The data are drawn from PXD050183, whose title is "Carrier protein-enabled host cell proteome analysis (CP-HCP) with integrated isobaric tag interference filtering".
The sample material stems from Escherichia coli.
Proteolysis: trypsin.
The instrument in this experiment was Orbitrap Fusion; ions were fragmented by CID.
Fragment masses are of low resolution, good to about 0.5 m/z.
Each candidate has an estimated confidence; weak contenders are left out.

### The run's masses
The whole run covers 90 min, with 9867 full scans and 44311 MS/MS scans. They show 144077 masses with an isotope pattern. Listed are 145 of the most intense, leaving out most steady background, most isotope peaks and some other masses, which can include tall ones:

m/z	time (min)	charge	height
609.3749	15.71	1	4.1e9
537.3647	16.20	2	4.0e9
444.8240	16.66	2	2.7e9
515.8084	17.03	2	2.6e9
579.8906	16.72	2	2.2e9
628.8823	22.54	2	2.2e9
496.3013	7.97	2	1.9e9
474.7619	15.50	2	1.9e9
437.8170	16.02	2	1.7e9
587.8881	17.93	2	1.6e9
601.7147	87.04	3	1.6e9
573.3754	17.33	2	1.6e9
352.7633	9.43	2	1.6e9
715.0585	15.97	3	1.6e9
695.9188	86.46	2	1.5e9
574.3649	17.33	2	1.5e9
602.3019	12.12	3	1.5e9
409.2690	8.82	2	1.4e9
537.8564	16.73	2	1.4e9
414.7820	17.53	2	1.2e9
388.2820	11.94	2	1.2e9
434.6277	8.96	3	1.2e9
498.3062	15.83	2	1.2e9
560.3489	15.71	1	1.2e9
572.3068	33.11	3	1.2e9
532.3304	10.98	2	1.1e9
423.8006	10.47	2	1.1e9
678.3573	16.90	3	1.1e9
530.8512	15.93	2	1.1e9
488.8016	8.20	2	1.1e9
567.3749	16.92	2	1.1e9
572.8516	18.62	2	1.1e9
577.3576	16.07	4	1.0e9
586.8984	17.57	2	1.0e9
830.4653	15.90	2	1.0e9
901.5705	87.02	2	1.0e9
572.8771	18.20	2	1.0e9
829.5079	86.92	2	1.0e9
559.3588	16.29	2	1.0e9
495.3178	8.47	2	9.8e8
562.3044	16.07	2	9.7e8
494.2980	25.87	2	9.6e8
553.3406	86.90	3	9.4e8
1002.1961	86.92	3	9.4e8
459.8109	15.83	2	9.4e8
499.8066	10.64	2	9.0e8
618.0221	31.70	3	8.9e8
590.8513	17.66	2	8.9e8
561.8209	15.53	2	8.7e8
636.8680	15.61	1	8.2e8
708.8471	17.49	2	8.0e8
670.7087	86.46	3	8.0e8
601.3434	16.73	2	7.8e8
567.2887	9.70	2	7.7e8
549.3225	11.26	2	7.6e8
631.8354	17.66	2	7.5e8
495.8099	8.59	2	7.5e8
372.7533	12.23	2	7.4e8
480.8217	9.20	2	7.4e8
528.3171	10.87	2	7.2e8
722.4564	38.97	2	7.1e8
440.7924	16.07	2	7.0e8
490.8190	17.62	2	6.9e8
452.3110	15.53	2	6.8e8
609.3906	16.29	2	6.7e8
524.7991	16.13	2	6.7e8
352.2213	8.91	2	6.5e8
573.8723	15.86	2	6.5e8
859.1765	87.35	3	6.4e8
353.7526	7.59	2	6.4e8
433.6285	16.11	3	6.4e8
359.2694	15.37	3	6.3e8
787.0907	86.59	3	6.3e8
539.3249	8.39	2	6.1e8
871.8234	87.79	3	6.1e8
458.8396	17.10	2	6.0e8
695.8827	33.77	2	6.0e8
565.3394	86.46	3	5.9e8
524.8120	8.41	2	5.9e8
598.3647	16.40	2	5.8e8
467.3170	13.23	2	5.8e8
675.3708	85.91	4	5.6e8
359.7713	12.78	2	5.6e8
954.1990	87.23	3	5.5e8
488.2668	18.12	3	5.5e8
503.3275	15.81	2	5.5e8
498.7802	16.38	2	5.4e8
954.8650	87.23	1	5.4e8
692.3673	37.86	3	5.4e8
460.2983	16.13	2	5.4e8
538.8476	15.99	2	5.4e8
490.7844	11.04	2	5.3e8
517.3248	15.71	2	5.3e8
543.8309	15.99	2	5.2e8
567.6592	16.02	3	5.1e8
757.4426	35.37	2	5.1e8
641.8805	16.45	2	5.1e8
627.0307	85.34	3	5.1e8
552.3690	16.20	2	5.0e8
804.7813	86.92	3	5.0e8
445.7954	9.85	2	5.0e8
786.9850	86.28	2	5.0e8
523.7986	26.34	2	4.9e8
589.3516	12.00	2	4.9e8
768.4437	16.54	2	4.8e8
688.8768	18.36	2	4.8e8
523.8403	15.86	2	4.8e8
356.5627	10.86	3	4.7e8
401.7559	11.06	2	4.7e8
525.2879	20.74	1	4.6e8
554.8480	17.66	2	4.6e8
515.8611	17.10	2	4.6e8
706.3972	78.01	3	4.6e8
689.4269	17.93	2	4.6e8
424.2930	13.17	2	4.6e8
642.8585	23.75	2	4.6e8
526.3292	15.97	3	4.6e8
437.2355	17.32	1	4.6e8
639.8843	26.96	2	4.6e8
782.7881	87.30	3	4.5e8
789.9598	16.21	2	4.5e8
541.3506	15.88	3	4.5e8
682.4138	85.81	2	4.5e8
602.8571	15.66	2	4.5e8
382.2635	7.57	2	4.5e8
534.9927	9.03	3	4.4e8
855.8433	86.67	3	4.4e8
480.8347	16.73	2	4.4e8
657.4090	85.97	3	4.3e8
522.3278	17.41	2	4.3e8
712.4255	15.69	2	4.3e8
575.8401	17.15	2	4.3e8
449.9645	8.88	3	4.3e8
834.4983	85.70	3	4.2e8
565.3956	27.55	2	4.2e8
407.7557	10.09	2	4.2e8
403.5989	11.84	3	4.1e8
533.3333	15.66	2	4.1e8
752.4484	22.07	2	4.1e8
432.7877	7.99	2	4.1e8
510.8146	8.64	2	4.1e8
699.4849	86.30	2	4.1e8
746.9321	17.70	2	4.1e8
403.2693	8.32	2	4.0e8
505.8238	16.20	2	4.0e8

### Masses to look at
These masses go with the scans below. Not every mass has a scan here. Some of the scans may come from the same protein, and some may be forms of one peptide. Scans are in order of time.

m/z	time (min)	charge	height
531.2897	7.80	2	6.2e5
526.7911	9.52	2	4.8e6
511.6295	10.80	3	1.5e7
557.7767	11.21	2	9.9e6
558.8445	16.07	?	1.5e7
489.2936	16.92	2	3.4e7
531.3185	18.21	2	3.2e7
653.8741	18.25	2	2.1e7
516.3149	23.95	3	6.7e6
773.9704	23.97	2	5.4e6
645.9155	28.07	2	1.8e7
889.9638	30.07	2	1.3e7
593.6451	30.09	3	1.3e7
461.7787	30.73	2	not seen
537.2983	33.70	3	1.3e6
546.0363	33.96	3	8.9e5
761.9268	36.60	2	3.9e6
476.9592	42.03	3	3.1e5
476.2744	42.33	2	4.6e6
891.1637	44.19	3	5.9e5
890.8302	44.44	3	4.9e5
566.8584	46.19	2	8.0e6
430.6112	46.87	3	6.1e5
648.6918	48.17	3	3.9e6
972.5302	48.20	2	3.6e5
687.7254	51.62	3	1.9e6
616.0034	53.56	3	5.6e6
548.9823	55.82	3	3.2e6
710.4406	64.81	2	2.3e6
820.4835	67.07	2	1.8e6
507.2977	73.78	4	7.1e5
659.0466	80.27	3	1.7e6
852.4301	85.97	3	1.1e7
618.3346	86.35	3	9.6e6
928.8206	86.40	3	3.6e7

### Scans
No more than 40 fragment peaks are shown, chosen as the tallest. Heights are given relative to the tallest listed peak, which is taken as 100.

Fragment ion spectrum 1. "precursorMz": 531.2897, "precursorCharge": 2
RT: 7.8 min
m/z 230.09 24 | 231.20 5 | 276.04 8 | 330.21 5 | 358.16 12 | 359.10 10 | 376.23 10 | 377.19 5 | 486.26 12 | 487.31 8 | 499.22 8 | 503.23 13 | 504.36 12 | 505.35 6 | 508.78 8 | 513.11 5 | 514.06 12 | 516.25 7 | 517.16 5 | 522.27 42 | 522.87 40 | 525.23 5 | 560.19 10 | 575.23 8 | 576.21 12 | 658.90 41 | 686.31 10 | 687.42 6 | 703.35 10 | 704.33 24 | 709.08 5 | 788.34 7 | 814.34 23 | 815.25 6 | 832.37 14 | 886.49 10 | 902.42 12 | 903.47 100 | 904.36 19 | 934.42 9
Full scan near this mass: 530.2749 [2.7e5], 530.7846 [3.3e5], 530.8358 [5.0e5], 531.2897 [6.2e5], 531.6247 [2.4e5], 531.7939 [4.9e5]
Matched peaks: no ion series assigned
Top hit: no confident match

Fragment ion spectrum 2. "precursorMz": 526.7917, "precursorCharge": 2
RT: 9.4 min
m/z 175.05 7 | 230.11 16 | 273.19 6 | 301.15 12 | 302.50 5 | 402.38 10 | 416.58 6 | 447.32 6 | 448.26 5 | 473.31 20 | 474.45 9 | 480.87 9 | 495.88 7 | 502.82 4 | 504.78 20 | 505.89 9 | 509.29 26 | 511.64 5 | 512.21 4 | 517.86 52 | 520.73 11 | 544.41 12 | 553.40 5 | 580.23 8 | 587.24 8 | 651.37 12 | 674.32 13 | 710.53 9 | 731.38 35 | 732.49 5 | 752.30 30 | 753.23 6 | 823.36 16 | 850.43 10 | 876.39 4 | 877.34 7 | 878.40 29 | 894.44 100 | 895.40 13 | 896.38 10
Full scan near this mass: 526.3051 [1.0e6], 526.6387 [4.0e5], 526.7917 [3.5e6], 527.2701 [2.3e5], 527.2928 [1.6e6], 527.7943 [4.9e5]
Matched peaks: 175.05 [y1], 273.19 [a1], 301.15 [b1], 402.38 [b2], 473.31 [b3], 512.21 [b4-H2O], 517.86 [parent-H2O^2+], 580.23 [y6], 587.24 [b5], 651.37 [y7], 674.32 [b6], 731.38 [b7], 732.49 [b7 isotope], 752.30 [y8], 753.23 [y8 isotope], 850.43 [a8], 878.40 [b8]
Top hit: (+229.16)-ATAGGSGFR
Conf.: 99%
Source protein: Small ribosomal subunit protein uS11 (rpsK, P0A7S1)

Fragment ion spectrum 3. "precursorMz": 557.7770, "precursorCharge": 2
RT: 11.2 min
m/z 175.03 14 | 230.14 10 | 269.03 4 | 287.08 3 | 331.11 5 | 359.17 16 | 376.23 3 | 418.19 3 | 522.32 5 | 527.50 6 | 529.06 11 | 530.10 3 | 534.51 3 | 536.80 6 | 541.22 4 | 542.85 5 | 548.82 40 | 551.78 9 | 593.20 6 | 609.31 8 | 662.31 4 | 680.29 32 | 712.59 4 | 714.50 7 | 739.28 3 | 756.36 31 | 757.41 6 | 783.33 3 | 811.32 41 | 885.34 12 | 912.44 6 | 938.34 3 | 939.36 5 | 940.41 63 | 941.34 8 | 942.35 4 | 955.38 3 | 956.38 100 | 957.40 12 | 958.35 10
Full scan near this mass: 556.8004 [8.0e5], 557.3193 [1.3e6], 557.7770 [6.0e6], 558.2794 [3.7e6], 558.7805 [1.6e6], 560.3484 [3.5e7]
Matched peaks: 175.03 [y1], 287.08 [y2-NH3], 331.11 [a1], 359.17 [b1], 418.19 [y3-NH3], 522.32 [b2], 548.82 [parent-H2O^2+], 593.20 [y5], 609.31 [b3], 662.31 [b4-H2O], 680.29 [b4], 739.28 [y6-NH3], 756.36 [y6], 757.41 [y6 isotope], 783.33 [a5], 811.32 [b5], 912.44 [a6], 940.41 [b6], 941.34 [b6 isotope]
Top hit: (+229.16)-EYSAMER
Conf.: 99%
Source protein: DNA-binding dual transcriptional regulator OmpR (ompR, P0AA18)

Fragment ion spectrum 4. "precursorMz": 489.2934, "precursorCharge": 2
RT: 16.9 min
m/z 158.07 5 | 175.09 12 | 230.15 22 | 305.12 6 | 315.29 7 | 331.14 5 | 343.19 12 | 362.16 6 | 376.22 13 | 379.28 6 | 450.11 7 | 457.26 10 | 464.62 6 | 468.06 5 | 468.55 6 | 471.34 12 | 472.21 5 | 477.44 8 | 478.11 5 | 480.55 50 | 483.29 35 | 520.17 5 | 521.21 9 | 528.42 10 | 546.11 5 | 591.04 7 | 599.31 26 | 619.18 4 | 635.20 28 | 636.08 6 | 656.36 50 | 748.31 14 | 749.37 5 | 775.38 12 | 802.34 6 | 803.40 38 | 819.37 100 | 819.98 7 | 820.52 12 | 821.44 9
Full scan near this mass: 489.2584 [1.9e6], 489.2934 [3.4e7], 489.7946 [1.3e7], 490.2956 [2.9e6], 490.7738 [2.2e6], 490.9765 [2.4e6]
Matched peaks: 158.07 [y1-NH3], 175.09 [y1], 305.12 [y2-NH3], 315.29 [a1], 343.19 [b1], 362.16 [y3-NH3], 379.28 [y3], 450.11 [y4], 457.26 [b2], 480.55 [parent-H2O^2+], 521.21 [y5], 528.42 [b3], 599.31 [b4], 635.20 [y6], 636.08 [y6 isotope], 656.36 [b5], 775.38 [a6], 803.40 [b6]
Top hit: (+229.16)-LNAAGFR
Conf.: 99%
Source protein: Small ribosomal subunit protein uS11 (rpsK, P0A7S1)

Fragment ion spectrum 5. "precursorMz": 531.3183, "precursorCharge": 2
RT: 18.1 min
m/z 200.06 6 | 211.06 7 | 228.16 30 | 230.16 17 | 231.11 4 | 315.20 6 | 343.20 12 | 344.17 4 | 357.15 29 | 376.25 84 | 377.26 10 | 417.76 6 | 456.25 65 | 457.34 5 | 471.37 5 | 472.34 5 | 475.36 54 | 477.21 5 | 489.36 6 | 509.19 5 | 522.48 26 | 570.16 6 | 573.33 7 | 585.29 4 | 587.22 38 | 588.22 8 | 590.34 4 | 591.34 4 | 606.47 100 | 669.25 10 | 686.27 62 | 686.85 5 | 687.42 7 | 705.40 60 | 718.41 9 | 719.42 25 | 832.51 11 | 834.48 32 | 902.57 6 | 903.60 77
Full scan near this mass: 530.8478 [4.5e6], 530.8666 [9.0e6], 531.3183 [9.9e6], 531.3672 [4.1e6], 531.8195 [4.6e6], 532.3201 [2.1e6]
Matched peaks: 200.06 [a2], 211.06 [b2-NH3], 228.16 [b2], 357.15 [b3], 376.25 [y1], 377.26 [y1 isotope], 417.76 [y5^2+], 456.25 [b4], 475.36 [y2], 522.48 [parent-H2O^2+], 570.16 [b5-NH3], 587.22 [b5], 588.22 [b5 isotope], 606.47 [y3], 669.25 [b6-NH3], 686.27 [b6], 705.40 [y4], 834.48 [y5]
Top hit: NLEVMVK(+229.16)
Conf.: 99%
Source protein: Small ribosomal subunit protein uS11 (rpsK, P0A7S1)

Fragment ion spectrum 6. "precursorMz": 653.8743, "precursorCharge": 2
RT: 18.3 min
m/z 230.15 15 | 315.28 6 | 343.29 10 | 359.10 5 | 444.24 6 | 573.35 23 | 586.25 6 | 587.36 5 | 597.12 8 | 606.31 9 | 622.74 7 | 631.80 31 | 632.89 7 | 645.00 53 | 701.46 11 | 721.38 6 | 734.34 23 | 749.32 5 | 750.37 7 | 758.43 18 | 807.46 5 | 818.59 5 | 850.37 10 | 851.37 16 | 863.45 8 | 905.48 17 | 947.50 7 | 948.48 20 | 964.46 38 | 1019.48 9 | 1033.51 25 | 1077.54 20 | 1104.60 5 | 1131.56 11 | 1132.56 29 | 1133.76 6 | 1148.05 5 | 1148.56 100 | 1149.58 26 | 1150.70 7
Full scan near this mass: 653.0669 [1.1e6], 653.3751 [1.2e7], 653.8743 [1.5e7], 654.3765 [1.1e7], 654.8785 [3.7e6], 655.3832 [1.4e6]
Matched peaks: 315.28 [a1], 343.29 [b1], 444.24 [b2], 573.35 [b3], 606.31 [y5], 645.00 [parent-H2O^2+], 701.46 [b4], 734.34 [y6], 758.43 [b5], 863.45 [y7], 905.48 [b6], 947.50 [y8-NH3], 964.46 [y8], 1033.51 [b7], 1104.60 [a8], 1132.56 [b8], 1133.76 [b8 isotope]
Top hit: (+229.16)-LTEQGFQVR
Conf.: 99%
Source protein: DNA-binding dual transcriptional regulator OmpR (ompR, P0AA18)

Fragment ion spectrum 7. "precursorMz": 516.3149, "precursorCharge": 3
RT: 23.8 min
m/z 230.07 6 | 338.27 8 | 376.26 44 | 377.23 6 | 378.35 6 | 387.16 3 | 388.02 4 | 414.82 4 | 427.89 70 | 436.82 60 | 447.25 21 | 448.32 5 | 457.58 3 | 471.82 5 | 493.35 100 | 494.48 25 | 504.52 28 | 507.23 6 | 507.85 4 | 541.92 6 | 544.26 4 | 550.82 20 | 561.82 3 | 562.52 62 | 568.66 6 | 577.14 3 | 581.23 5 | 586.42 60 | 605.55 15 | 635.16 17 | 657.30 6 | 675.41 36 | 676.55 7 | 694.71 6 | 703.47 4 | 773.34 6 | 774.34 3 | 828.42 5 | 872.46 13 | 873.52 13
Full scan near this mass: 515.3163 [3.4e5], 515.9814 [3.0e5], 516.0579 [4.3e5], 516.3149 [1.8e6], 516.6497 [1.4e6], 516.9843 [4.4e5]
Matched peaks: 338.27 [y4^2+], 376.26 [y1], 377.23 [y1 isotope], 387.16 [b7^2+], 427.89 [b8-H2O^2+], 436.82 [b8^2+], 447.25 [y2], 448.32 [y2 isotope], 493.35 [b9^2+], 541.92 [b10-H2O^2+], 544.26 [y3-H2O], 550.82 [b10^2+], 586.42 [b11^2+], 657.30 [y4-H2O], 675.41 [y4], 676.55 [y4 isotope], 773.34 [b7], 872.46 [b8]
Top hit: (+229.16)-GGLAGSTVLDAK(+229.16)
Conf.: 99%
Source protein: 2-hydroxy-3-oxopropionate reductase (garR, P0ABQ2)

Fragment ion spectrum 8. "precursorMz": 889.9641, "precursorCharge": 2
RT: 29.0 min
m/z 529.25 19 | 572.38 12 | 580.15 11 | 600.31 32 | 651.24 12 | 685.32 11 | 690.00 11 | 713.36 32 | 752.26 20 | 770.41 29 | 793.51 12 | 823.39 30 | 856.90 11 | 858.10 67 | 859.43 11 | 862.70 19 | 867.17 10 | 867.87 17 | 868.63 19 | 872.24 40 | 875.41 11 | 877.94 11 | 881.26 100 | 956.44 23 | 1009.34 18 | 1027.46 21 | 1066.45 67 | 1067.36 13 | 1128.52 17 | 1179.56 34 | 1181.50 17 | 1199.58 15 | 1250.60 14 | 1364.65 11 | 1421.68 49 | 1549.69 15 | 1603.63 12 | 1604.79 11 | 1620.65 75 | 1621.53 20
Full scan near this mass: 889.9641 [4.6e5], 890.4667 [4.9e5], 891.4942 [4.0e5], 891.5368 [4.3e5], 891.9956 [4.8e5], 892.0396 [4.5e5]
Against scan 2, the neutral mass is about 726.34 Da heavier. Recurring here: that scan's y6, y7 and y8. Shifted by that mass: that scan's b1 to 1027.46 (b8 here), b2 to 1128.52 (b9 here), b3 to 1199.58 (b10 here), b8 to 1604.79 (b15 here).
Matched peaks: 529.25 [b3], 580.15 [y6], 600.31 [b4], 651.24 [y7], 685.32 [a5], 713.36 [b5], 752.26 [y8], 770.41 [b6], 823.39 [y9], 881.26 [parent-H2O^2+], 956.44 [b7], 1009.34 [y10], 1027.46 [b8], 1066.45 [y11], 1067.36 [y11 isotope], 1128.52 [b9], 1179.56 [y12], 1181.50 [b10-H2O], 1199.58 [b10], 1250.60 [y13], 1364.65 [y14], 1421.68 [y15], 1604.79 [b15]
Top hit: (+229.16)-QGNALGWATAGGSGFR
Conf.: 99%
Source protein: Small ribosomal subunit protein uS11 (rpsK, P0A7S1)

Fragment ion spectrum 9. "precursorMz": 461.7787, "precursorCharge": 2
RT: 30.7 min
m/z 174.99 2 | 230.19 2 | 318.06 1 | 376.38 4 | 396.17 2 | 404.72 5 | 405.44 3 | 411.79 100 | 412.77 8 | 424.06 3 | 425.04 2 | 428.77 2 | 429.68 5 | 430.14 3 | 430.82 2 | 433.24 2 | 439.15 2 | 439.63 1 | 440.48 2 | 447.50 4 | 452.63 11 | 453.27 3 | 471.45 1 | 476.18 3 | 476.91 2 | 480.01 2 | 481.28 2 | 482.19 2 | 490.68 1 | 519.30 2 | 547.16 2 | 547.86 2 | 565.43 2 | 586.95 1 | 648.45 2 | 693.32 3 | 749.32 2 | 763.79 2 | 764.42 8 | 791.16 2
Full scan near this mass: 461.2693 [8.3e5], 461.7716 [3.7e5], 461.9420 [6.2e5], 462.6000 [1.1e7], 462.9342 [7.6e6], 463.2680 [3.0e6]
Matched peaks: no ion series assigned
Top hit: unknown

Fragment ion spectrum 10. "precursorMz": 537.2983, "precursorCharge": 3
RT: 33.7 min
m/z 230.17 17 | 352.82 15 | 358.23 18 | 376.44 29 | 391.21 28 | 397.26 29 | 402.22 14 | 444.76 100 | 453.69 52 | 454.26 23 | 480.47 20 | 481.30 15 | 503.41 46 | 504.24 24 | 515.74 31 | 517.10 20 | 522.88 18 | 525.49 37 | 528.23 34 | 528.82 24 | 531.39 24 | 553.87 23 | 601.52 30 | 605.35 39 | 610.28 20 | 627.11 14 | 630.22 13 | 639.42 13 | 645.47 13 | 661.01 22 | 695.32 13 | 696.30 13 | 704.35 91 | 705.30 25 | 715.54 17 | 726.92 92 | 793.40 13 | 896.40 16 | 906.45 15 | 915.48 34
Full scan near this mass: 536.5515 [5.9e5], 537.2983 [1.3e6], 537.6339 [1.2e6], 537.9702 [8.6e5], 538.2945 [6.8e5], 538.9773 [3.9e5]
Matched peaks: 352.82 [y6^2+], 391.21 [y3], 444.76 [b6-H2O^2+], 453.69 [b6^2+], 503.41 [b7^2+], 517.10 [y9^2+], 531.39 [parent-H2O^3+], 553.87 [b8^2+], 601.52 [b9-H2O^2+], 605.35 [y5], 610.28 [b9^2+], 661.01 [b10^2+], 704.35 [y6], 705.30 [y6 isotope], 793.40 [b5], 906.45 [b6]
Top hit: (+229.16)-SFNNTIVTITDR
Conf.: 99%
Source protein: Small ribosomal subunit protein uS11 (rpsK, P0A7S1)

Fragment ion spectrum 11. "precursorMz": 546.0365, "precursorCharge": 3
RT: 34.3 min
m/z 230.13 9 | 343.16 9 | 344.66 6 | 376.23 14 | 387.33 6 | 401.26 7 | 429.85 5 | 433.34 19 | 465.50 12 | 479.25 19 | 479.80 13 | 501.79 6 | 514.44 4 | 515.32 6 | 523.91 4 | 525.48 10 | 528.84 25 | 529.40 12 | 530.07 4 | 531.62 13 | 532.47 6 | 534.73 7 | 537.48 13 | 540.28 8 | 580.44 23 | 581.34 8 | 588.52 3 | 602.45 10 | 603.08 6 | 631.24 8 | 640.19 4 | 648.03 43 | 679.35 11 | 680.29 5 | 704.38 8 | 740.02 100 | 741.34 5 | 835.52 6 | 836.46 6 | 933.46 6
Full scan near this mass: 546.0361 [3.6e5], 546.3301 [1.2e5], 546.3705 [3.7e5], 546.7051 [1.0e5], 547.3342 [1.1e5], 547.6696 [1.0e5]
Matched peaks: 376.23 [y1], 401.26 [b3^2+], 429.85 [b4^2+], 433.34 [y2], 479.25 [b5^2+], 525.48 [y8^2+], 528.84 [b6^2+], 540.28 [parent-H2O^3+], 580.44 [y3], 581.34 [y3 isotope], 602.45 [b7^2+], 631.24 [b8^2+], 679.35 [y4], 680.29 [y4 isotope], 835.52 [y6]
Top hit: (+229.16)-K(+229.16)TIGVVFGK(+229.16)
Conf.: 99%
Source protein: Trifunctional NAD biosynthesis/regulator protein NadR (nadR, P27278)

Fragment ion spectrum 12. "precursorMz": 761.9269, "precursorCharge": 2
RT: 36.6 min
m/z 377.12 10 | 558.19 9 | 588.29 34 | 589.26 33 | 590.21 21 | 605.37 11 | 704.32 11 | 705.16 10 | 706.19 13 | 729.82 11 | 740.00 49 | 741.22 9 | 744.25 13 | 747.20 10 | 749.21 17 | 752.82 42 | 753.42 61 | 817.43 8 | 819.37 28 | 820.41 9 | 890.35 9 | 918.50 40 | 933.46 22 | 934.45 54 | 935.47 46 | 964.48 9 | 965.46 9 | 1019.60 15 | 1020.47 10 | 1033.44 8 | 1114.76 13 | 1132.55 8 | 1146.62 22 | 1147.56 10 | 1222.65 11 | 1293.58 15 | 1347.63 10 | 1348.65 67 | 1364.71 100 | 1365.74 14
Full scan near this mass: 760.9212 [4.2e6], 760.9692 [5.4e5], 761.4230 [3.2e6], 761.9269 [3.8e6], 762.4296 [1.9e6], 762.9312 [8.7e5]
Compared with scan 10, the neutral mass is about 87.03 Da lighter. Shared peaks include scan 10's y6. Moved by the same mass: scan 10's b5 to 706.19 (b4 here), b6 to 819.37 (b5 here).
Matched peaks: 377.12 [b1], 588.29 [b3-NH3], 605.37 [b3 or y5], 704.32 [y6], 706.19 [b4], 752.82 [parent-H2O^2+], 817.43 [y7], 819.37 [b5], 820.41 [b5 isotope], 918.50 [y8], 1019.60 [b7], 1020.47 [b7 isotope], 1114.76 [b8-H2O], 1132.55 [b8], 1146.62 [y10], 1147.56 [y10 isotope], 1348.65 [b10]
Top hit: (+229.16)-FNNTIVTITDR
Conf.: 99%
Source protein: Small ribosomal subunit protein uS11 (rpsK, P0A7S1)

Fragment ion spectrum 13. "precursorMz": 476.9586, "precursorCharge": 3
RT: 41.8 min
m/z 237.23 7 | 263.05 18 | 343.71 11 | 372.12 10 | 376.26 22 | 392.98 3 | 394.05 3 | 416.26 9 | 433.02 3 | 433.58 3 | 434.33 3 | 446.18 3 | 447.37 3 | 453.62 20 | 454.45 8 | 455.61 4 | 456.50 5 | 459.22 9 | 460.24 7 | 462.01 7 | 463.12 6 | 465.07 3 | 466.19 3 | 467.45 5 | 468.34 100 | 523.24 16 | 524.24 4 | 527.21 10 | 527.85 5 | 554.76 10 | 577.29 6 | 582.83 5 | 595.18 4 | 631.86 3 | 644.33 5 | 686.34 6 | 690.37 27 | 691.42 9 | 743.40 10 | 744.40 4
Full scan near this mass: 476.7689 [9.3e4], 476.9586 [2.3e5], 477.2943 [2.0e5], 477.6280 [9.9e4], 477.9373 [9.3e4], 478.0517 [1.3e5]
Matched peaks: 343.71 [y3^2+], 372.12 [b5^2+], 376.26 [y1], 446.18 [b2], 453.62 [b6^2+], 523.24 [y2], 524.24 [y2 isotope], 527.21 [b7^2+ or b3-H2O], 644.33 [b4], 686.34 [y3], 743.40 [b5], 744.40 [b5 isotope]
Top hit: (+229.16)-SEVVVYFK(+229.16)
Conf.: 99%
Source protein: Glucose-6-phosphate 1-dehydrogenase (zwf, Q8XCJ6)

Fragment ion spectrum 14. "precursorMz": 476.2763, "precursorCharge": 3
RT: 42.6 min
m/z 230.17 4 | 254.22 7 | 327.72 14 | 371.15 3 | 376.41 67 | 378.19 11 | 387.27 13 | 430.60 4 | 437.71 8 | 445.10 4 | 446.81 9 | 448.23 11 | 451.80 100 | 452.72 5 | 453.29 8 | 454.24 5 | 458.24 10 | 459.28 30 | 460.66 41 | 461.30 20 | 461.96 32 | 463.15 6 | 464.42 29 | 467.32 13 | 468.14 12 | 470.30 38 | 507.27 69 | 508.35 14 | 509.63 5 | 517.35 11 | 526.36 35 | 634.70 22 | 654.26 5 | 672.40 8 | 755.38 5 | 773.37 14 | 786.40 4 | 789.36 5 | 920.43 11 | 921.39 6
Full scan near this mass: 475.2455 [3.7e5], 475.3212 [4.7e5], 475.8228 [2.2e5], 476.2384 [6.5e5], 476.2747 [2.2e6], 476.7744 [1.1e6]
Matched peaks: 254.22 [y2^2+], 327.72 [y3^2+ or b4-H2O^2+], 376.41 [y1], 378.19 [y4^2+ or b5-H2O^2+], 387.27 [b5^2+], 451.80 [b6-H2O^2+], 460.66 [b6^2+], 470.30 [parent-H2O^3+], 507.27 [y2], 508.35 [y2 isotope], 517.35 [b7-H2O^2+], 526.36 [b7^2+], 672.40 [b4], 773.37 [b5], 920.43 [b6], 921.39 [b6 isotope]
Top hit: (+229.16)-EALETFMK(+229.16)
Conf.: 98%
Source protein: Glucose-6-phosphate 1-dehydrogenase (zwf, Q8XCJ6)

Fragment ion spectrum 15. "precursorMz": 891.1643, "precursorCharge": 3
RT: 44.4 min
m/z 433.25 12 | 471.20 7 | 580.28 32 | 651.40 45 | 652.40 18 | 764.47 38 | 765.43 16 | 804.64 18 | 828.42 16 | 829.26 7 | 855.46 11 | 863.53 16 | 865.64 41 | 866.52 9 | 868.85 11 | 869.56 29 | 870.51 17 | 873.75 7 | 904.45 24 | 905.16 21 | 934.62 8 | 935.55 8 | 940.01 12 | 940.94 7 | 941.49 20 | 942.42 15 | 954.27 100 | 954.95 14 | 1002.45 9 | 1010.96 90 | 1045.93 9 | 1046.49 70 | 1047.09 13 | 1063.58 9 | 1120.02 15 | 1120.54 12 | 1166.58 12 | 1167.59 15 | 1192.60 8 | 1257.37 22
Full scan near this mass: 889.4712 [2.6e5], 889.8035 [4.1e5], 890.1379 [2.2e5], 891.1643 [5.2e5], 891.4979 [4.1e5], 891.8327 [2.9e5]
Matched peaks: 433.25 [y2], 471.20 [b6^2+], 580.28 [y3], 651.40 [y4], 652.40 [y4 isotope], 764.47 [y5], 765.43 [y5 isotope], 804.64 [b13^2+], 828.42 [b5], 829.26 [b5 isotope], 863.53 [y6], 865.64 [y15^2+], 868.85 [b14^2+], 904.45 [b15^2+], 934.62 [y7], 941.49 [b6], 942.42 [b6 isotope], 954.27 [b16^2+], 1010.96 [b17^2+], 1046.49 [b18^2+], 1063.58 [y8], 1120.02 [b19^2+], 1166.58 [b9], 1192.60 [y9]
Top hit: (+229.16)-RQANELPGAPSQEEAVIAFGK(+229.16) via the M+1 peak
Conf.: 65%
Lower-ranked matches: (+229.16)-RQANELPGAPSQ(+0.98)EEAVIAFGK(+229.16) - 15%; (+229.16)-RQAN(+0.98)ELPGAPSQEEAVIAFGK(+229.16) - 5%
Source protein: DNA-binding dual transcriptional regulator OmpR (ompR, P0AA18)

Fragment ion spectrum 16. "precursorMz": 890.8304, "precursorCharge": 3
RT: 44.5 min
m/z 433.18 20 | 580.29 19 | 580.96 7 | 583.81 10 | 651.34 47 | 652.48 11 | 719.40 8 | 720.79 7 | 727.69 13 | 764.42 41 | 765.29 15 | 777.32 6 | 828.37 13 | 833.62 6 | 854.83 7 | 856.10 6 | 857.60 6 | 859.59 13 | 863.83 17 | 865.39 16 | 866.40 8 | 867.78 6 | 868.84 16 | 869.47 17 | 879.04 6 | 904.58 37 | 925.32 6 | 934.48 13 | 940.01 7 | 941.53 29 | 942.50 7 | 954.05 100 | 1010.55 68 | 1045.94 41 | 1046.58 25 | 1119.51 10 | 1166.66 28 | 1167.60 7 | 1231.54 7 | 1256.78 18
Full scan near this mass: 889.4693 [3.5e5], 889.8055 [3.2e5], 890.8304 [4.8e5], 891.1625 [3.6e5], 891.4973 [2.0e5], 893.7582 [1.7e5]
Matched peaks: 433.18 [y2], 580.29 [y3], 583.81 [b9^2+], 651.34 [y4], 652.48 [y4 isotope], 764.42 [y5], 765.29 [y5 isotope], 828.37 [b5], 865.39 [y15^2+], 868.84 [b14^2+], 904.58 [b15^2+], 934.48 [y7], 941.53 [b6], 942.50 [b6 isotope], 954.05 [b16^2+], 1010.55 [b17^2+], 1045.94 [b18^2+], 1119.51 [b19^2+], 1166.66 [b9], 1167.60 [b9 isotope]
Top hit: (+229.16)-RQANELPGAPSQEEAVIAFGK(+229.16)
Conf.: 90%
Source protein: DNA-binding dual transcriptional regulator OmpR (ompR, P0AA18)

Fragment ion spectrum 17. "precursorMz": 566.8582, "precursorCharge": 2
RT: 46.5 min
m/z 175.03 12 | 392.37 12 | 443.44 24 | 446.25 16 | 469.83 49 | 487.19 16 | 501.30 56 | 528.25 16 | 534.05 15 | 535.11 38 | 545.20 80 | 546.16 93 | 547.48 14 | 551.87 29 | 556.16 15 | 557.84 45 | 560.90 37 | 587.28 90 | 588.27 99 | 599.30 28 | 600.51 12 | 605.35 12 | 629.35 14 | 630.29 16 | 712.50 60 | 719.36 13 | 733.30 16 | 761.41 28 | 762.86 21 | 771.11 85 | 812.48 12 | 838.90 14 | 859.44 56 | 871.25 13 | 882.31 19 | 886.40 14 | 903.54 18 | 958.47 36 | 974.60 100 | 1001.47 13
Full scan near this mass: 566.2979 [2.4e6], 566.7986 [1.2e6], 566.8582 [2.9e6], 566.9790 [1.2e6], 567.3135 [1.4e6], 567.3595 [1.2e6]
Matched peaks: 175.03 [y1], 528.25 [b3], 557.84 [parent-H2O^2+], 599.30 [b4], 605.35 [y5], 712.50 [b5], 733.30 [y6], 859.44 [b6], 958.47 [b7]
Top hit: (+229.16)-GIQALFVR
Conf.: 99%
Source protein: Glucose-6-phosphate 1-dehydrogenase (zwf, Q8XCJ6)

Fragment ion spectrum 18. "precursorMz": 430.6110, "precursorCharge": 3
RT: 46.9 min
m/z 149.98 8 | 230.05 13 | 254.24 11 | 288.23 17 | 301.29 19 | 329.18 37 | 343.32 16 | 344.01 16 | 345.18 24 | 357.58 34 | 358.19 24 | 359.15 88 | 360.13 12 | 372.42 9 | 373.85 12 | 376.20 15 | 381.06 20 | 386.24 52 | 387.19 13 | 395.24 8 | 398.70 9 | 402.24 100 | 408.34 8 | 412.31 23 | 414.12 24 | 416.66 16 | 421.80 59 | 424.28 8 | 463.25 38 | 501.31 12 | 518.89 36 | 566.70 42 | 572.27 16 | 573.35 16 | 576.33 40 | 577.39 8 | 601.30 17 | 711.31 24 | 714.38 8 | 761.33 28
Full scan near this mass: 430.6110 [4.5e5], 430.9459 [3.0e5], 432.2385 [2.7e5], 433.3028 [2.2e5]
Matched peaks: 345.18 [y4^2+], 357.58 [b4^2+], 359.15 [b1], 360.13 [b1 isotope], 376.20 [y1], 402.24 [y5^2+], 576.33 [y3], 577.39 [y3 isotope], 601.30 [b3], 714.38 [b4]
Top hit: (+229.16)-EELLSLK(+229.16)
Conf.: 95%

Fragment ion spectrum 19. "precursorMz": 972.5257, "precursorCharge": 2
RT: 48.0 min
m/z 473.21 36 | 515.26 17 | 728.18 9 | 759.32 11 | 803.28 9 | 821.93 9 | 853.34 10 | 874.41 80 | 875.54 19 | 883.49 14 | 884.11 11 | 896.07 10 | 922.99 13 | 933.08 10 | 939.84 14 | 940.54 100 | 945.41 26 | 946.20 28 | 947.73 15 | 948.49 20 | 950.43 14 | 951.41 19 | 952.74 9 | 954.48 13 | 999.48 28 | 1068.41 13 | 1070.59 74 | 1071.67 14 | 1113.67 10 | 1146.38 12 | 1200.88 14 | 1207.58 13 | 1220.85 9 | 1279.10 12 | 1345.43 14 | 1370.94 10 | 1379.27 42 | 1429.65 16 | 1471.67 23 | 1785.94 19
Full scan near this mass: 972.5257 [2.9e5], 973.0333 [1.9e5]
Matched peaks: 473.21 [y2], 515.26 [b3], 759.32 [b5], 803.28 [y6], 874.41 [b6], 875.54 [b6 isotope], 945.41 [b7], 999.48 [y8], 1070.59 [y9], 1071.67 [y9 isotope], 1429.65 [y12], 1471.67 [b13]
Top hit: (+229.16)-GIDMLDAPVSGGEPK(+229.16)
Conf.: 90%
Source protein: 2-hydroxy-3-oxopropionate reductase (garR, P0ABQ2)

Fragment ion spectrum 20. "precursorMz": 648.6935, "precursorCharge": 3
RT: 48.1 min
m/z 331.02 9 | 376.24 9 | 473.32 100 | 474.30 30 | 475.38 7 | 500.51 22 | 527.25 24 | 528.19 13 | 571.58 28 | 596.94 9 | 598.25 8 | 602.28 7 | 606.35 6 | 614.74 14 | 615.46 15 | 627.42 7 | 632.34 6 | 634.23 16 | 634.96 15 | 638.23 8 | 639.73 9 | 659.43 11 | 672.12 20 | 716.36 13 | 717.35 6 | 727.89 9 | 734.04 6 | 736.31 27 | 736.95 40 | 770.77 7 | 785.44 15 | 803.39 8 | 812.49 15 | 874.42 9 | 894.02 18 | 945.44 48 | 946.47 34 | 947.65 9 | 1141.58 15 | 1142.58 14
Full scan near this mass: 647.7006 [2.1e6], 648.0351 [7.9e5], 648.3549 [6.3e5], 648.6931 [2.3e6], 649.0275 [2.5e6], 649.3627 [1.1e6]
The same neutral mass as scan 19, in a different charge state and at about the same time. The peaks in common include scan 19's b6, b7, y2 and y6.
Matched peaks: 376.24 [y1], 473.32 [y2], 474.30 [y2 isotope], 500.51 [y8^2+], 527.25 [y9-NH3^2+ or y9-H2O^2+], 571.58 [b9^2+], 602.28 [y3], 614.74 [b10^2+], 634.23 [b11-H2O^2+], 659.43 [y4], 672.12 [b12^2+], 716.36 [y5], 717.35 [y5 isotope], 736.31 [b13^2+], 803.39 [y6], 874.42 [b6], 945.44 [b7], 946.47 [b7 isotope], 1141.58 [b9]
Top hit: (+229.16)-GIDMLDAPVSGGEPK(+229.16)
Conf.: 99%
Source protein: 2-hydroxy-3-oxopropionate reductase (garR, P0ABQ2)

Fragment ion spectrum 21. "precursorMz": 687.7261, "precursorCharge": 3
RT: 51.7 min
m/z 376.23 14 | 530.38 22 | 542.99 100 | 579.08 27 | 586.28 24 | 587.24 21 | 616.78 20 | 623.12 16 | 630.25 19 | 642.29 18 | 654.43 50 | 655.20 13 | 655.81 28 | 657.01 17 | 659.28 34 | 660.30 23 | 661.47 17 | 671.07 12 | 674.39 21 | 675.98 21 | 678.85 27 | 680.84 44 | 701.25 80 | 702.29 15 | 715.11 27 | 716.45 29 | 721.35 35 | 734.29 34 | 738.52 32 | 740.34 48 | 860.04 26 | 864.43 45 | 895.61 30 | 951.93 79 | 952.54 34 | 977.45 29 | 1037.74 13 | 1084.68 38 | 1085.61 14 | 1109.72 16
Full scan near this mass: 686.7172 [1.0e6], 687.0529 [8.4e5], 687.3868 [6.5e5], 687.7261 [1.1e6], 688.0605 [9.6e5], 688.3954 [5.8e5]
Matched peaks: 542.99 [y7^2+], 586.28 [b4], 630.25 [y5], 680.84 [y9^2+], 701.25 [b5], 702.29 [b5 isotope], 716.45 [b9^2+], 738.52 [y10^2+], 860.04 [y13^2+], 864.43 [b6], 895.61 [b12^2+], 977.45 [b7], 1084.68 [y7], 1085.61 [y7 isotope]
Top hit: (+229.16)-IGADDYIPK(+229.16)PFNPR
Conf.: 99%
Source protein: DNA-binding dual transcriptional regulator OmpR (ompR, P0AA18)

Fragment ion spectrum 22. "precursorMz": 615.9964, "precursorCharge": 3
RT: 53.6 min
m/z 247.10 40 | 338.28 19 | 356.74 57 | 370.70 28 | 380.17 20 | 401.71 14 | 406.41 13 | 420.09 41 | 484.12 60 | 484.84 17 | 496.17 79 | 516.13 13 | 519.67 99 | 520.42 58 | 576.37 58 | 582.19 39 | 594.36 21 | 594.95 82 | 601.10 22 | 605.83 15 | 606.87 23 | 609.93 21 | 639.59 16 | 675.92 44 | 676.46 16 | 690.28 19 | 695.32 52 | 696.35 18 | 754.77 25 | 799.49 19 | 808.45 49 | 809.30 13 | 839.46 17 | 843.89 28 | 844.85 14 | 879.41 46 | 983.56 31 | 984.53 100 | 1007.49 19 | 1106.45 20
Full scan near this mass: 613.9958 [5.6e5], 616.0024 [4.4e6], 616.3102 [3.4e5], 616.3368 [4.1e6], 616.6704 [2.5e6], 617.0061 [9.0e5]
Matched peaks: 338.28 [y2], 370.70 [b4^2+], 420.09 [b5^2+], 484.12 [b6^2+], 496.17 [b2], 519.67 [b7^2+], 576.37 [b8^2+], 582.19 [y4], 609.93 [parent-H2O^3+], 675.92 [y11^2+], 690.28 [b10^2+], 695.32 [y5], 696.35 [y5 isotope], 754.77 [b11^2+], 808.45 [y6], 809.30 [y6 isotope], 839.46 [b5], 879.41 [y7], 1007.49 [y8], 1106.45 [y9]
Top hit: (+229.16)-EHPFVQALIDEYR
Conf.: 99%
Source protein: Trifunctional NAD biosynthesis/regulator protein NadR (nadR, P27278)

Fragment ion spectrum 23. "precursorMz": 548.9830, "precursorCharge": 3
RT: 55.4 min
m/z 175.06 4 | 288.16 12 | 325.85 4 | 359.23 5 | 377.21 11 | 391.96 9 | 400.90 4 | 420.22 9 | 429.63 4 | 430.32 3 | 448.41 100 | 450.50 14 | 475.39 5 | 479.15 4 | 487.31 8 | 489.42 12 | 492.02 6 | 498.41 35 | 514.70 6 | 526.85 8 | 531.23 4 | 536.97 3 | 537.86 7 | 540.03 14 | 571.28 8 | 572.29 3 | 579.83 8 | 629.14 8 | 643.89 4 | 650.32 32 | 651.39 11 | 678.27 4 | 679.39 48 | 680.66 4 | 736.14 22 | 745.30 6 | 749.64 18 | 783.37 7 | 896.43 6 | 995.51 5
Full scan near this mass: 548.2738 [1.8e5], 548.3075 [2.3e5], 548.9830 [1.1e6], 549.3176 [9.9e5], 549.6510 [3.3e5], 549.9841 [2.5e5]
Matched peaks: 175.06 [y1], 288.16 [y2], 325.85 [y5^2+], 359.23 [y3], 391.96 [b6^2+], 448.41 [b7^2+], 487.31 [y4], 489.42 [y8^2+ or b8-H2O^2+], 498.41 [b8^2+], 537.86 [y9^2+], 571.28 [b4], 572.29 [b4 isotope], 579.83 [b9^2+], 643.89 [b10^2+], 650.32 [y5], 651.39 [y5 isotope], 679.39 [b11^2+], 736.14 [b12^2+], 783.37 [b6], 896.43 [b7], 995.51 [b8]
Top hit: (+229.16)-AGVNPDLVYQAIR
Conf.: 99%
Source protein: 2-hydroxy-3-oxopropionate reductase (garR, P0ABQ2)

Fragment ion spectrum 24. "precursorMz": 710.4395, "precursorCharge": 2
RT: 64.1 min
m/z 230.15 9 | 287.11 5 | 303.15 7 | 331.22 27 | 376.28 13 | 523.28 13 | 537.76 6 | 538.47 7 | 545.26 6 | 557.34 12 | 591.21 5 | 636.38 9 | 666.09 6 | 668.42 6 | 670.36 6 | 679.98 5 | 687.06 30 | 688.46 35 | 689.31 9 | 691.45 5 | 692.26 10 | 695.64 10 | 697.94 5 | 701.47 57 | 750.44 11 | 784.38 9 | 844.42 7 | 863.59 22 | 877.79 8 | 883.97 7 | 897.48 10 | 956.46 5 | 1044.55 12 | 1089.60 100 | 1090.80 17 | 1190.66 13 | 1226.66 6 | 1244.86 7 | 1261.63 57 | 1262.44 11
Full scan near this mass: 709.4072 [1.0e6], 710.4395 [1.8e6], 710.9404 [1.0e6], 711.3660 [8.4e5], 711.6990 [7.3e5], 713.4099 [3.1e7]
Matched peaks: 303.15 [a1], 331.22 [b1], 376.28 [y1], 523.28 [y2], 545.26 [y7^2+], 557.34 [b3], 636.38 [y3], 670.36 [b4], 701.47 [parent-H2O^2+], 750.44 [y4], 784.38 [b5], 863.59 [y5], 897.48 [b6], 1044.55 [b7], 1089.60 [y7]
Top hit: (+229.16)-TPELNLFK(+229.16)
Conf.: 99%
Source protein: Glucose-6-phosphate 1-dehydrogenase (zwf, Q8XCJ6)

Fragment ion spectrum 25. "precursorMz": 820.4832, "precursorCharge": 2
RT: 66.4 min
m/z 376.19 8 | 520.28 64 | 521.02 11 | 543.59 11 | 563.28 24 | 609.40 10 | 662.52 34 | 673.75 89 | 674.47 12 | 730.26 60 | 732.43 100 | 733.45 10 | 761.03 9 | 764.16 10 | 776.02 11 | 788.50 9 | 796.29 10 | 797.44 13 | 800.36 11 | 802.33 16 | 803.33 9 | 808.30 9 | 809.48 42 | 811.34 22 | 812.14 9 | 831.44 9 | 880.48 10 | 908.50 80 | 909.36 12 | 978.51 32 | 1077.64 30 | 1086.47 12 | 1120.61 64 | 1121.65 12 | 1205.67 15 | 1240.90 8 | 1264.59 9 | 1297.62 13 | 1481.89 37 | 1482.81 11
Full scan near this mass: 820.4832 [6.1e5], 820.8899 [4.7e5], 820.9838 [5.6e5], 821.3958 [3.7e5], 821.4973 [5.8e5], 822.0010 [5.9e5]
Matched peaks: 376.19 [y1], 520.28 [y3], 563.28 [b3], 662.52 [b4], 732.43 [y5], 733.45 [y5 isotope], 809.48 [b5], 811.34 [parent-H2O^2+], 831.44 [y6], 908.50 [b6], 909.36 [b6 isotope], 978.51 [y7], 1077.64 [y8], 1120.61 [b8], 1121.65 [b8 isotope], 1264.59 [b10], 1297.62 [y10]
Top hit: (+229.16)-LGYVFVPDGSK(+229.16)
Conf.: 99%
Source protein: DNA-binding dual transcriptional regulator OmpR (ompR, P0AA18)

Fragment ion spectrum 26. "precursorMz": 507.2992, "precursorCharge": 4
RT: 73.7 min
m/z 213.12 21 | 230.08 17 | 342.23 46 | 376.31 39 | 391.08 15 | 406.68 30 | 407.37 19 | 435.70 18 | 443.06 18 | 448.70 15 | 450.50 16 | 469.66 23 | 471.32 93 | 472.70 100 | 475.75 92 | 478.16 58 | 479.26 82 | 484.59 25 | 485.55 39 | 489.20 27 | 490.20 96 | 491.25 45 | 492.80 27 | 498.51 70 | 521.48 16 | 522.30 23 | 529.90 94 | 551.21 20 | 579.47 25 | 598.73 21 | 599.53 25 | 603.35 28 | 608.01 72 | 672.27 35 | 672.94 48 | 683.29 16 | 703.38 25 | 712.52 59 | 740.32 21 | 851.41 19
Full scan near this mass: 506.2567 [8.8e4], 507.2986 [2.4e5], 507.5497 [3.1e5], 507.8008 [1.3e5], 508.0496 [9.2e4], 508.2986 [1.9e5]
Matched peaks: 376.31 [y1], 471.32 [b2], 475.75 [b7-H2O^2+], 490.20 [y2], 529.90 [y7^2+], 579.47 [y8^2+], 603.35 [y3], 608.01 [y9^2+], 672.27 [y10^2+], 683.29 [b4], 703.38 [b11-H2O^2+], 712.52 [b11^2+], 851.41 [b6-H2O]
Top hit: (+229.16)-LQPDEGVDIQVLNK(+229.16)
Conf.: 99%
Source protein: Glucose-6-phosphate 1-dehydrogenase (zwf, Q8XCJ6)

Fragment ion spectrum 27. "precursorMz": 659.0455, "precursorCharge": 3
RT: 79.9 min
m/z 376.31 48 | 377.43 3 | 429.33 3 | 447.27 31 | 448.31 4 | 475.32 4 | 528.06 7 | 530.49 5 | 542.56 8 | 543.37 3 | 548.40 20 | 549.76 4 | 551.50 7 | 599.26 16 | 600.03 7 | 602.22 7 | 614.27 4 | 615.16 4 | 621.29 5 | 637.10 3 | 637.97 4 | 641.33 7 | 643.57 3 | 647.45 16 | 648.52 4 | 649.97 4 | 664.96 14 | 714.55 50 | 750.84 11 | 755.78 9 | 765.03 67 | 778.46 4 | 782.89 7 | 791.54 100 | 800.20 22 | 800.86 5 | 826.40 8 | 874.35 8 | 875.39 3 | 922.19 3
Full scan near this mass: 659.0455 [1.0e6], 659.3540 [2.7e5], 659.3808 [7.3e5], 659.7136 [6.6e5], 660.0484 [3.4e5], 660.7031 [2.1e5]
Matched peaks: 376.31 [y1], 377.43 [y1 isotope], 429.33 [y2-H2O], 447.27 [y2], 448.31 [y2 isotope], 548.40 [y3], 551.50 [y8^2+], 599.26 [b9^2+], 647.45 [y4], 648.52 [y4 isotope], 664.96 [b10^2+], 714.55 [b11^2+], 755.78 [b12-H2O^2+], 765.03 [b12^2+], 778.46 [y5], 791.54 [b13-H2O^2+], 800.20 [b13^2+], 874.35 [b6], 875.39 [b6 isotope]
Top hit: (+229.16)-SQSNPMPIIMVTAK(+229.16)
Conf.: 99%
Source protein: DNA-binding dual transcriptional regulator OmpR (ompR, P0AA18)

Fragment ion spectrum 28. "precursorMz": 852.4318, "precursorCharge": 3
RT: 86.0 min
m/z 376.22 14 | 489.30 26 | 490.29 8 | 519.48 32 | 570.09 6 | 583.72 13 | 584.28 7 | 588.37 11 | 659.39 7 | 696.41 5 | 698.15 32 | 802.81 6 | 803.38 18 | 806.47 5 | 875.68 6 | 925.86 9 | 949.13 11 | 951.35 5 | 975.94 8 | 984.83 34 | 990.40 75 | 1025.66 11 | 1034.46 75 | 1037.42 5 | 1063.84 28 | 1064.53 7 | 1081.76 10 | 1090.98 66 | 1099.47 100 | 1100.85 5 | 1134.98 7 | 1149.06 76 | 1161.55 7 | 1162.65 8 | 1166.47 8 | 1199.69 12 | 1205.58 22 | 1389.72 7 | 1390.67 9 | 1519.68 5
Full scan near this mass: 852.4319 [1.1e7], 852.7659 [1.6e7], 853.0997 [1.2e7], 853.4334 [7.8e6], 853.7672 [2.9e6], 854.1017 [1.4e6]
Matched peaks: 376.22 [y1], 489.30 [y2], 490.29 [y2 isotope], 583.72 [b9^2+], 588.37 [y3], 659.39 [y4], 696.41 [y11^2+], 806.47 [y5], 949.13 [b16^2+], 984.83 [b17^2+], 1081.76 [b19-H2O^2+ or b19-NH3^2+], 1090.98 [b19^2+], 1162.65 [y9-H2O], 1390.67 [y11]
Top hit: EMFREDEPMPLTSGEFAVLK(+229.16)
Conf.: 90%
Source protein: DNA-binding dual transcriptional regulator OmpR (ompR, P0AA18)

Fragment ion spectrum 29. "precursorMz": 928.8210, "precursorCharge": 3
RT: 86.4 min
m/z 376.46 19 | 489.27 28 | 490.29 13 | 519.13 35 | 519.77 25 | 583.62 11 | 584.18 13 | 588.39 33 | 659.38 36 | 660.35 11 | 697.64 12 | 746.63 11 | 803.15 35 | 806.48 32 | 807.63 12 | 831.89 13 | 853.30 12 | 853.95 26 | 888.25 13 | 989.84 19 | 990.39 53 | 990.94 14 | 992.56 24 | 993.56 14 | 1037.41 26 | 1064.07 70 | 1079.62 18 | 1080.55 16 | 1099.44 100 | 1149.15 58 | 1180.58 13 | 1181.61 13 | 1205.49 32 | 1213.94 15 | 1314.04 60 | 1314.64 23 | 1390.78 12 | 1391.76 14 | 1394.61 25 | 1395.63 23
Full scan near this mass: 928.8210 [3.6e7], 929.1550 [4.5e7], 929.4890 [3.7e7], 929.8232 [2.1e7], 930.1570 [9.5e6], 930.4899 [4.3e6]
Compared with scan 28, the neutral mass is about 229.17 Da heavier. Recurring here: that scan's y2, y3, y4, y5 and y11. Shifted by that mass, divided by the ion's charge: that scan's b17^2+ to 1099.44, b19^2+ to 1205.49.
Matched peaks: 489.27 [y2], 519.13 [b6^2+], 588.39 [y3], 659.38 [y4], 660.35 [y4 isotope], 697.64 [b9^2+], 746.63 [b10^2+], 803.15 [b11^2+], 806.48 [y5], 807.63 [y5 isotope], 853.30 [b12^2+], 990.39 [b15^2+], 992.56 [y7], 993.56 [y7 isotope], 1037.41 [b6], 1079.62 [y8], 1099.44 [b17^2+], 1180.58 [y9], 1205.49 [b19^2+], 1213.94 [y19^2+], 1390.78 [y11], 1394.61 [b9], 1395.63 [b9 isotope]
Top hit: (+229.16)-EMFREDEPMPLTSGEFAVLK(+229.16)
Conf.: 99%
Source protein: DNA-binding dual transcriptional regulator OmpR (ompR, P0AA18)

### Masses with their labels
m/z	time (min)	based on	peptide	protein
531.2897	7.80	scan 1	unassigned	-
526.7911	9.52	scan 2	(+229.16)-ATAGGSGFR	rpsK
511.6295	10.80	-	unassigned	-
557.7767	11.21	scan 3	(+229.16)-EYSAMER	ompR
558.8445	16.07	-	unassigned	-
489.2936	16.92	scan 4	(+229.16)-LNAAGFR	rpsK
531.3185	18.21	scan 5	NLEVMVK(+229.16)	rpsK
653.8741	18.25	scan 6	(+229.16)-LTEQGFQVR	ompR
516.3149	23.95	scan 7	(+229.16)-GGLAGSTVLDAK(+229.16)	garR
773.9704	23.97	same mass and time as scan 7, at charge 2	(+229.16)-GGLAGSTVLDAK(+229.16)	garR
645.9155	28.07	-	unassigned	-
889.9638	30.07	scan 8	(+229.16)-QGNALGWATAGGSGFR	rpsK
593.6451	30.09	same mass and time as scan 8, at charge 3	(+229.16)-QGNALGWATAGGSGFR	rpsK
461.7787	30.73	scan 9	unassigned	-
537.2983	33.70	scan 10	(+229.16)-SFNNTIVTITDR	rpsK
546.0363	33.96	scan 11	(+229.16)-K(+229.16)TIGVVFGK(+229.16)	nadR
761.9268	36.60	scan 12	(+229.16)-FNNTIVTITDR	rpsK
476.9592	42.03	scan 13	(+229.16)-SEVVVYFK(+229.16)	zwf
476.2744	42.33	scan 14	(+229.16)-EALETFMK(+229.16)	zwf
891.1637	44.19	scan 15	(+229.16)-RQANELPGAPSQEEAVIAFGK(+229.16) via the M+1 peak (modification uncertain)	ompR
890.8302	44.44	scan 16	(+229.16)-RQANELPGAPSQEEAVIAFGK(+229.16)	ompR
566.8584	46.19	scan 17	(+229.16)-GIQALFVR	zwf
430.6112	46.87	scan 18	(+229.16)-EELLSLK(+229.16)	-
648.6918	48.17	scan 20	(+229.16)-GIDMLDAPVSGGEPK(+229.16)	garR
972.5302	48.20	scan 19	(+229.16)-GIDMLDAPVSGGEPK(+229.16)	garR
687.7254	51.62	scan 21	(+229.16)-IGADDYIPK(+229.16)PFNPR	ompR
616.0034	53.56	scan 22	(+229.16)-EHPFVQALIDEYR	nadR
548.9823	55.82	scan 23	(+229.16)-AGVNPDLVYQAIR	garR
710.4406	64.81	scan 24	(+229.16)-TPELNLFK(+229.16)	zwf
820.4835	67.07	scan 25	(+229.16)-LGYVFVPDGSK(+229.16)	ompR
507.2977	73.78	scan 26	(+229.16)-LQPDEGVDIQVLNK(+229.16)	zwf
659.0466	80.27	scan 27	(+229.16)-SQSNPMPIIMVTAK(+229.16)	ompR
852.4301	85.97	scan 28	EMFREDEPMPLTSGEFAVLK(+229.16)	ompR
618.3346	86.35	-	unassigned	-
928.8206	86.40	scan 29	(+229.16)-EMFREDEPMPLTSGEFAVLK(+229.16)	ompR

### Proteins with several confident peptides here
- Scans 2, 4, 5, 8, 10 and 12: 6 peptides of Small ribosomal subunit protein uS11 (rpsK, P0A7S1). These scans cover residues 26-53, 81-87 and 100-106 of its 129 residues.
- Scans 3, 6, 15, 16, 21, 25, 27, 28 and 29: 7 peptides of DNA-binding dual transcriptional regulator OmpR (ompR, P0AA18). These scans cover residues 24-32, 72-85, 97-110, 122-142, 151-170, 193-199 and 228-238 of its 239 residues.
- Scans 7, 19, 20 and 23: 3 peptides of 2-hydroxy-3-oxopropionate reductase (garR, P0ABQ2). These scans cover residues 112-126 and 194-218 of its 294 residues.
- Scans 11 and 22: 2 peptides of Trifunctional NAD biosynthesis/regulator protein NadR (nadR, P27278). These scans cover residues 64-72 and 326-338 of its 410 residues.
- Scans 13, 14, 17, 24 and 26: 5 peptides of Glucose-6-phosphate 1-dehydrogenase (zwf, Q8XCJ6). These scans cover residues 64-71, 346-361, 376-389 and 431-438 of its 491 residues.